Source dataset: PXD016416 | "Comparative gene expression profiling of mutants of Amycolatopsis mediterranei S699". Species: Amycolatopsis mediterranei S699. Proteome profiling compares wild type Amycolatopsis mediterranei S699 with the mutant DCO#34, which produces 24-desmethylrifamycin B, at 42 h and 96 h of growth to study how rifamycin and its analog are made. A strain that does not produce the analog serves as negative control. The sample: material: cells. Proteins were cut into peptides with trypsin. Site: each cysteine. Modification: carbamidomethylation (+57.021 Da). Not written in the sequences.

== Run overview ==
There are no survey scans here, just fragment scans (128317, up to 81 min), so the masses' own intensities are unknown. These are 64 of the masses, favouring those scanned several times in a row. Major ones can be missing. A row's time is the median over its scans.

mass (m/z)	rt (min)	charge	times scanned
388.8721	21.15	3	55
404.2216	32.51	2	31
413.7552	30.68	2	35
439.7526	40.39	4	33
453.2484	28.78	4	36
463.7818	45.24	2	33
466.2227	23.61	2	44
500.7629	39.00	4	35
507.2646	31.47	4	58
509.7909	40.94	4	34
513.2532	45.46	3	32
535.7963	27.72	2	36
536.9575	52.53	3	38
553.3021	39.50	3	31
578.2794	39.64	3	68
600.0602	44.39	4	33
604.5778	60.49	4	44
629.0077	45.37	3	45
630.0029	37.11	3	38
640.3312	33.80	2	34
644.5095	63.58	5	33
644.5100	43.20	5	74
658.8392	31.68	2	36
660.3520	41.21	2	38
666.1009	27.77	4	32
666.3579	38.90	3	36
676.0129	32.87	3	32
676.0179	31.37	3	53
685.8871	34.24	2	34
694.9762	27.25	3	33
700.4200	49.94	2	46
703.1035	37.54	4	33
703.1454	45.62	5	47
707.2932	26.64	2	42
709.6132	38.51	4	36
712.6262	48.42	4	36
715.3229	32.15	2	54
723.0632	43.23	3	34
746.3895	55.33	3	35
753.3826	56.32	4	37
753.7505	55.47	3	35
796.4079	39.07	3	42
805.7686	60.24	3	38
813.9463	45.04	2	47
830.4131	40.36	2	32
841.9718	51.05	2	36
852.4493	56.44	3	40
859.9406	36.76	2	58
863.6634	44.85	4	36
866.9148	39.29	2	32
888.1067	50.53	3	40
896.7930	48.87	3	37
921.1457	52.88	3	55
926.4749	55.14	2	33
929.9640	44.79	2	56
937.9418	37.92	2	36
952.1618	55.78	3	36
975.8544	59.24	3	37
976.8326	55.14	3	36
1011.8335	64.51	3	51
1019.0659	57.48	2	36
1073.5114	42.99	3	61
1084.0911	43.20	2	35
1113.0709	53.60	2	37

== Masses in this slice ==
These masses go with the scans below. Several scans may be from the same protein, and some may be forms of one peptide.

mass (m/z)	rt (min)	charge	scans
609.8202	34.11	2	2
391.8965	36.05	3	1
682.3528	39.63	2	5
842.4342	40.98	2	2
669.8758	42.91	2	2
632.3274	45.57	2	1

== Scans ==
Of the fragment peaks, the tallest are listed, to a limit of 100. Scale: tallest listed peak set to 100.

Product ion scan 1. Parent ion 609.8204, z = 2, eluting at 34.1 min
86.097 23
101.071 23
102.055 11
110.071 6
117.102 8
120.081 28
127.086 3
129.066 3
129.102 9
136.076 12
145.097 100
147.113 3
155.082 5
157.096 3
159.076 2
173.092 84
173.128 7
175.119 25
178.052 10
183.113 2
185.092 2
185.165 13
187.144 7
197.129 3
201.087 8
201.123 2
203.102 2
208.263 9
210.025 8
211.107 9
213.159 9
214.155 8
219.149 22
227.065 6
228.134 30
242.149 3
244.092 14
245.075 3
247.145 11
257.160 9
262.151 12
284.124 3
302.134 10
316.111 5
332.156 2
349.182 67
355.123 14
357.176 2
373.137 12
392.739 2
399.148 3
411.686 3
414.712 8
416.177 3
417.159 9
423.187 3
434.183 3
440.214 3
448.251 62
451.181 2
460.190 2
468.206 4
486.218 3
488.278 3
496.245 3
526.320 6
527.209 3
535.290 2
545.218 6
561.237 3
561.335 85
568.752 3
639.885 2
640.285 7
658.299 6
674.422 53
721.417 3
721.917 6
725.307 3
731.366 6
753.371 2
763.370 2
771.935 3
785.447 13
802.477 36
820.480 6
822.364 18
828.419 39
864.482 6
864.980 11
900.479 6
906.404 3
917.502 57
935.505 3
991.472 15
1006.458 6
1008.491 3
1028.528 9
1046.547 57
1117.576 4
Best hit: TAEDQLLVSSR, firm
Source protein: Uncharacterized protein (RAM_47475, A0A9R0P9V2)
Peak identities:
- a_2, 145.097
- y_5, 561.335
- b_2, 173.092
- y_3, 349.182
- y_4, 448.251
- y_9, 1046.547
- y_8, 917.502
- y_6, 674.422
- y_7, 802.477
- y_1, 175.119
- imm(L/I), 86.097
- imm(Q), 101.071
- internal EDQ-H2O, 355.123
- internal DQ, 244.092
- internal LV-CO, 185.165
- y_7-NH3, 785.447
- internal EDQ, 373.137
- y_2, 262.151
- imm(E), 102.055
- b_3, 302.134
- b_4, 417.159
- internal LV, 213.159
- y_9-H2O, 1028.528
- internal AE, 201.087
- internal QL-CO, 214.155
- b_6, 658.299
- b_5, 545.218
- internal ED-H2O, 227.065
- y_8-NH3, 900.479
- internal AED, 316.111
- b_2-H2O, 155.082
- y_10, 1117.576
- b_5-H2O, 527.209
- internal EDQL, 486.218
- internal ED, 245.075
- b_4-H2O, 399.148
- internal QL, 242.149
- b_3-H2O, 284.124
- internal DQL, 357.176
- y_3-NH3, 332.156
- b_7-H2O, 753.371
- y_7-H2O++, 392.739

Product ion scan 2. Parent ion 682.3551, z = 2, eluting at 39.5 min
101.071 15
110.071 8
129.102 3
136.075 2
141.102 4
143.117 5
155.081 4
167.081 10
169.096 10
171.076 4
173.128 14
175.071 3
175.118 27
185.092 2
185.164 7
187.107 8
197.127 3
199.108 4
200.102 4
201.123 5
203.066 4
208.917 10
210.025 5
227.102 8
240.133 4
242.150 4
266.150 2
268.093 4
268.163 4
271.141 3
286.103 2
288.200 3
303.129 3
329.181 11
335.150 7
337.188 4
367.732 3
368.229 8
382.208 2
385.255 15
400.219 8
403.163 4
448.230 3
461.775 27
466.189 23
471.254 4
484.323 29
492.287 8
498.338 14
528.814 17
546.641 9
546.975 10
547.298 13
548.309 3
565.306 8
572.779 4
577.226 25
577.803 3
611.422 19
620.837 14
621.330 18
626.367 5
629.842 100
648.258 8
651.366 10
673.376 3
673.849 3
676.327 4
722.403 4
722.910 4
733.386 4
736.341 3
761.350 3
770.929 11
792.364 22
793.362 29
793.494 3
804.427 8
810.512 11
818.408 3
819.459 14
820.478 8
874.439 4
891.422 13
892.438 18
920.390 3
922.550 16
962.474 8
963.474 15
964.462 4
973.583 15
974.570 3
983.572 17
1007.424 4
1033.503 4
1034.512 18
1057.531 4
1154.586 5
Best hit: unknown

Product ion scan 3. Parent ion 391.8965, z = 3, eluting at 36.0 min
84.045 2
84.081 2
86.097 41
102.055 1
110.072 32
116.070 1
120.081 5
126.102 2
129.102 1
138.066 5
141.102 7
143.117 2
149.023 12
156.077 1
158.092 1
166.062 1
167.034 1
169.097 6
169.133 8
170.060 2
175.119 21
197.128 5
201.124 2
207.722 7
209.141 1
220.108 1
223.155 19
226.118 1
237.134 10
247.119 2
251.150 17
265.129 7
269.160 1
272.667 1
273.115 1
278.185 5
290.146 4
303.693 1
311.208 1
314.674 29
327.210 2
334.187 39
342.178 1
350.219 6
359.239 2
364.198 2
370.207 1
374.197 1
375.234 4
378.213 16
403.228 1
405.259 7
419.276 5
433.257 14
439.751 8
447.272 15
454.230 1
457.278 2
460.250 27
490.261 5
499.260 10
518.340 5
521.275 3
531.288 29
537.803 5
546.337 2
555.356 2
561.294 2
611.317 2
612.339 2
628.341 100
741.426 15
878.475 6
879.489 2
Best hit: VPVHIPAGLDR, firm
Source protein: Uncharacterized protein (RAM_47475, A0A9R0P9V2)
Peak identities:
- y_6, 628.341
- imm(L/I), 86.097
- internal PVH, 334.187
- imm(H), 110.072
- y_5, 531.288
- y_6++, 314.674
- y_4, 460.250
- y_1, 175.119
- internal HI-CO, 223.155
- internal HI, 251.150
- internal PVHI, 447.272
- y_7, 741.426
- b_4, 433.257
- internal VH, 237.134
- a_2, 169.133
- y_8++, 439.751
- a_4, 405.259
- internal PA-CO, 141.102
- y_8, 878.475
- internal VHI, 350.219
- internal PA, 169.097
- b_2, 197.128
- y_10++, 537.803
- b_3-H2O, 278.185
- y_2, 290.146
- y_6-NH3, 611.317
- b_5, 546.337
- internal PAGLD, 454.230
- y_3, 403.228
- internal PAG, 226.118
- y_1-NH3, 158.092
- y_2-NH3, 273.115
- internal VH-CO, 209.141

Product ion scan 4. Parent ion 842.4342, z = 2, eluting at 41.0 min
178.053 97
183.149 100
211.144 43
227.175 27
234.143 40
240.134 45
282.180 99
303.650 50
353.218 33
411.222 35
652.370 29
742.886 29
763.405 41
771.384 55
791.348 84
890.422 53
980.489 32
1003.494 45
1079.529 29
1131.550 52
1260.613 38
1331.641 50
Best hit: no reliable match

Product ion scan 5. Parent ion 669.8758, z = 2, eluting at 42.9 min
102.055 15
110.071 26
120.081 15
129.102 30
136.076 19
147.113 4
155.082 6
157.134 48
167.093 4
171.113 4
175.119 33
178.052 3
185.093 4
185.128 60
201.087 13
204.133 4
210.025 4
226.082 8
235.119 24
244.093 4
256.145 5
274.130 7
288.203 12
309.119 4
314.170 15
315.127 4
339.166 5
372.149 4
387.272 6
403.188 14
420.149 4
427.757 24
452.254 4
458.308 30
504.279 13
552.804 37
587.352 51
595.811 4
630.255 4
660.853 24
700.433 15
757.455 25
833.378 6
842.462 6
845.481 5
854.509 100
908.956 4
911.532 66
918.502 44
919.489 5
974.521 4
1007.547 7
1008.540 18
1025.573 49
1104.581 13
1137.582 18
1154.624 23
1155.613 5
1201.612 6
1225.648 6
Best hit: LAENGPGLEAVLR, firm
Source protein: Uncharacterized protein (RAM_47475, A0A9R0P9V2)
Peak identities:
- y_8, 854.509
- y_9, 911.532
- b_2, 185.128
- y_5, 587.352
- y_10, 1025.573
- a_2, 157.134
- y_1, 175.119
- y_4, 458.308
- y_7, 757.455
- y_8++, 427.757
- y_11, 1154.624
- y_10-NH3, 1008.540
- y_11-NH3, 1137.582
- imm(E), 102.055
- b_3, 314.170
- y_6, 700.433
- internal AE, 201.087
- y_2, 288.203
- internal EN-H2O, 226.082
- y_3, 387.272
- internal GP, 155.082
- y_12, 1225.648
- internal AEN, 315.127
- internal EN, 244.093
- internal AENG, 372.149
- internal GL, 171.113

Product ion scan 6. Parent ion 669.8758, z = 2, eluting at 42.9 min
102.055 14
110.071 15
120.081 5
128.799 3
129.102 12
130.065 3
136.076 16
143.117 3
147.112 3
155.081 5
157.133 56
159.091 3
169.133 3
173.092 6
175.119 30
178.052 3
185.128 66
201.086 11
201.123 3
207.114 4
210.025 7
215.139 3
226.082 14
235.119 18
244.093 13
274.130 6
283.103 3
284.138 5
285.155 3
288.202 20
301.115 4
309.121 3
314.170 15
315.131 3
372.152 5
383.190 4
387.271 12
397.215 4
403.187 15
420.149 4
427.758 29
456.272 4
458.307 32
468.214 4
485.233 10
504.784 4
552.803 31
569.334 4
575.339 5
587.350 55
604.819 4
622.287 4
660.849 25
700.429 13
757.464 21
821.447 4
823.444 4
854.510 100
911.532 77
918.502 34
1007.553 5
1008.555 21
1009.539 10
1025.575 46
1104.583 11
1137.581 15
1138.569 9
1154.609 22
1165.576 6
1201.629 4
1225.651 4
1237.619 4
Same precursor as scan 5 and at about the same time. Recurring here: scan 5's y_6, y_7, y_8, y_8++, y_9, y_10, y_11 and y_12.
Best hit: LAENGPGLEAVLR, firm
Source protein: Uncharacterized protein (RAM_47475, A0A9R0P9V2)
Peak identities:
- y_8, 854.510
- y_9, 911.532
- b_2, 185.128
- a_2, 157.133
- y_5, 587.350
- y_10, 1025.575
- y_4, 458.307
- y_1, 175.119
- y_8++, 427.758
- y_11, 1154.609
- y_10-NH3, 1008.555
- y_7, 757.464
- y_2, 288.202
- b_3, 314.170
- y_11-NH3, 1137.581
- imm(E), 102.055
- internal EN-H2O, 226.082
- internal EN, 244.093
- y_6, 700.429
- y_3, 387.271
- internal AE, 201.086
- b_5, 485.233
- internal AE-CO, 173.092
- y_10-H2O, 1007.553
- internal AENG, 372.152
- internal GP, 155.081
- y_9++, 456.272
- b_7-NH3, 622.287
- y_12, 1225.651
- b_5-NH3, 468.214
- y_12-NH3++, 604.819
- y_5-H2O, 569.334
- internal ENG, 301.115
- y_10-NH3++, 504.784
- internal ENG-H2O, 283.103
- internal AEN, 315.131

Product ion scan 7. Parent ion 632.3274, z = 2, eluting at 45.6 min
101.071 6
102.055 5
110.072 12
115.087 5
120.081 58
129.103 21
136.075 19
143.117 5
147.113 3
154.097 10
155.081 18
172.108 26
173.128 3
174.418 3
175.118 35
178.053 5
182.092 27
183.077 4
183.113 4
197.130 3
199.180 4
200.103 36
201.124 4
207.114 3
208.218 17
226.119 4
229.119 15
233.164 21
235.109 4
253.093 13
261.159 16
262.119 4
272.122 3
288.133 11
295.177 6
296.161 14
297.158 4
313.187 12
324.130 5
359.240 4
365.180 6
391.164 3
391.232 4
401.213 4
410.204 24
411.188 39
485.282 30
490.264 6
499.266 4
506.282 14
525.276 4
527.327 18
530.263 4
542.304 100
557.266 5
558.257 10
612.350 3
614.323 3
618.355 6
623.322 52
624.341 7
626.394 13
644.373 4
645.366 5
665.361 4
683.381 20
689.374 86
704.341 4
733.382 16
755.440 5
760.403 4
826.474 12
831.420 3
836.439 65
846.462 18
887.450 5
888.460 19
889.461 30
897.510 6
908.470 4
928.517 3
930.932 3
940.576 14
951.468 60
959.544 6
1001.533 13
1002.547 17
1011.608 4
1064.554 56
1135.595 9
Best hit: QALDFFGPAAAR, firm
Source protein: Uncharacterized protein (RAM_47475, A0A9R0P9V2)
Peak identities:
- y_6, 542.304
- y_7, 689.374
- y_8, 836.439
- y_9, 951.468
- imm(F), 120.081
- y_10, 1064.554
- precursor-H2O++, 623.322
- b_4-NH3, 411.188
- b_2, 200.103
- y_1, 175.118
- y_5, 485.282
- b_2-H2O, 182.092
- a_2, 172.108
- b_4-H2O, 410.204
- internal GP, 155.081
- internal LD, 229.119
- b_3-NH3, 296.161
- b_3, 313.187
- b_5-NH3, 558.257
- y_11, 1135.595
- a_1, 101.071
- b_3-H2O, 295.177
- b_5-H2O, 557.266
- internal GPAA, 297.158
- internal GPA, 226.119
- b_6-H2O, 704.341
- internal LD-CO, 201.124
- b_2-NH3, 183.077
- y_6-NH3, 525.276
Likely also present: RGADVLAVGSAAAEVPAALR [z=3] - y_3 359.240, b_5 499.266, y_5 527.327, b_6 612.350, y_6 626.394, b_7 683.381, y_7 755.440, y_8 826.474, y_9 897.510

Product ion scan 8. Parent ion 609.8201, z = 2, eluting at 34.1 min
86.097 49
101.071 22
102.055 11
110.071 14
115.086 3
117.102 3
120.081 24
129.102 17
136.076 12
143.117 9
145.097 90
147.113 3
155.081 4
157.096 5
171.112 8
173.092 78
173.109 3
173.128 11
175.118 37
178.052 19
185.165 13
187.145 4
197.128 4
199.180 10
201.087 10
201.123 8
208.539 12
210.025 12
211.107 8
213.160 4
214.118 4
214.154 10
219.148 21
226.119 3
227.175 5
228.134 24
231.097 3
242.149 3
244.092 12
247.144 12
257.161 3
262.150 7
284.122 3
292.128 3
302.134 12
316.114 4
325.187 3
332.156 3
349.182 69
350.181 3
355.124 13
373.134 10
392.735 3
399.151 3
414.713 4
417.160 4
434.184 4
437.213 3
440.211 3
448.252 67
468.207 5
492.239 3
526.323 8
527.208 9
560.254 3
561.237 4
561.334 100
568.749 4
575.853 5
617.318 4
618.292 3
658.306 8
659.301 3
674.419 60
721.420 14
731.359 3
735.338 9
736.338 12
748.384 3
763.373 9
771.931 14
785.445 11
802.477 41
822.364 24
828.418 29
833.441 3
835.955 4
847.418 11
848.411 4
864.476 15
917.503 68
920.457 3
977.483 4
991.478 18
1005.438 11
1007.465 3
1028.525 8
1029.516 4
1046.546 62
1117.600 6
Same precursor as scan 1 and at about the same time. Shared peaks include scan 1's y_2, y_3, y_4, y_5, y_6, y_7, y_8 and y_9.
Best hit: TAEDQLLVSSR, firm
Source protein: Uncharacterized protein (RAM_47475, A0A9R0P9V2)
Peak identities:
- y_5, 561.334
- a_2, 145.097
- b_2, 173.092
- y_3, 349.182
- y_8, 917.503
- y_4, 448.252
- y_9, 1046.546
- y_6, 674.419
- imm(L/I), 86.097
- y_7, 802.477
- y_1, 175.118
- imm(Q), 101.071
- internal LV-CO, 185.165
- internal EDQ-H2O, 355.124
- b_3, 302.134
- internal DQ, 244.092
- imm(E), 102.055
- y_7-NH3, 785.445
- internal LL-CO, 199.180
- internal QL-CO, 214.154
- internal EDQ, 373.134
- internal AE, 201.087
- b_5-H2O, 527.208
- b_6, 658.306
- y_2, 262.150
- internal LL, 227.175
- y_9-NH3, 1029.516
- b_4, 417.160
- b_2-H2O, 155.081
- internal LV, 213.160
- internal AED, 316.114
- b_3-H2O, 284.122
- y_7-H2O++, 392.735
- y_3-NH3, 332.156
- b_4-H2O, 399.151
- internal QL, 242.149

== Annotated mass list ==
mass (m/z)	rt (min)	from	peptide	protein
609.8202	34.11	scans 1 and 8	TAEDQLLVSSR	Uncharacterized protein (A0A9R0P9V2)
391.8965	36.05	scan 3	VPVHIPAGLDR	Uncharacterized protein (A0A9R0P9V2)
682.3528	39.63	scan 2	unknown	-
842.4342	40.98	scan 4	unknown	-
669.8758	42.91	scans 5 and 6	LAENGPGLEAVLR	Uncharacterized protein (A0A9R0P9V2)
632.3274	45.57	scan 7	QALDFFGPAAAR	Uncharacterized protein (A0A9R0P9V2)

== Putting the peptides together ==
- Scans 1, 3, 5, 6, 7 and 8: 4 peptides of Uncharacterized protein (RAM_47475, A0A9R0P9V2). These scans cover residues 46-56, 102-113 and 185-208 of its 215 residues.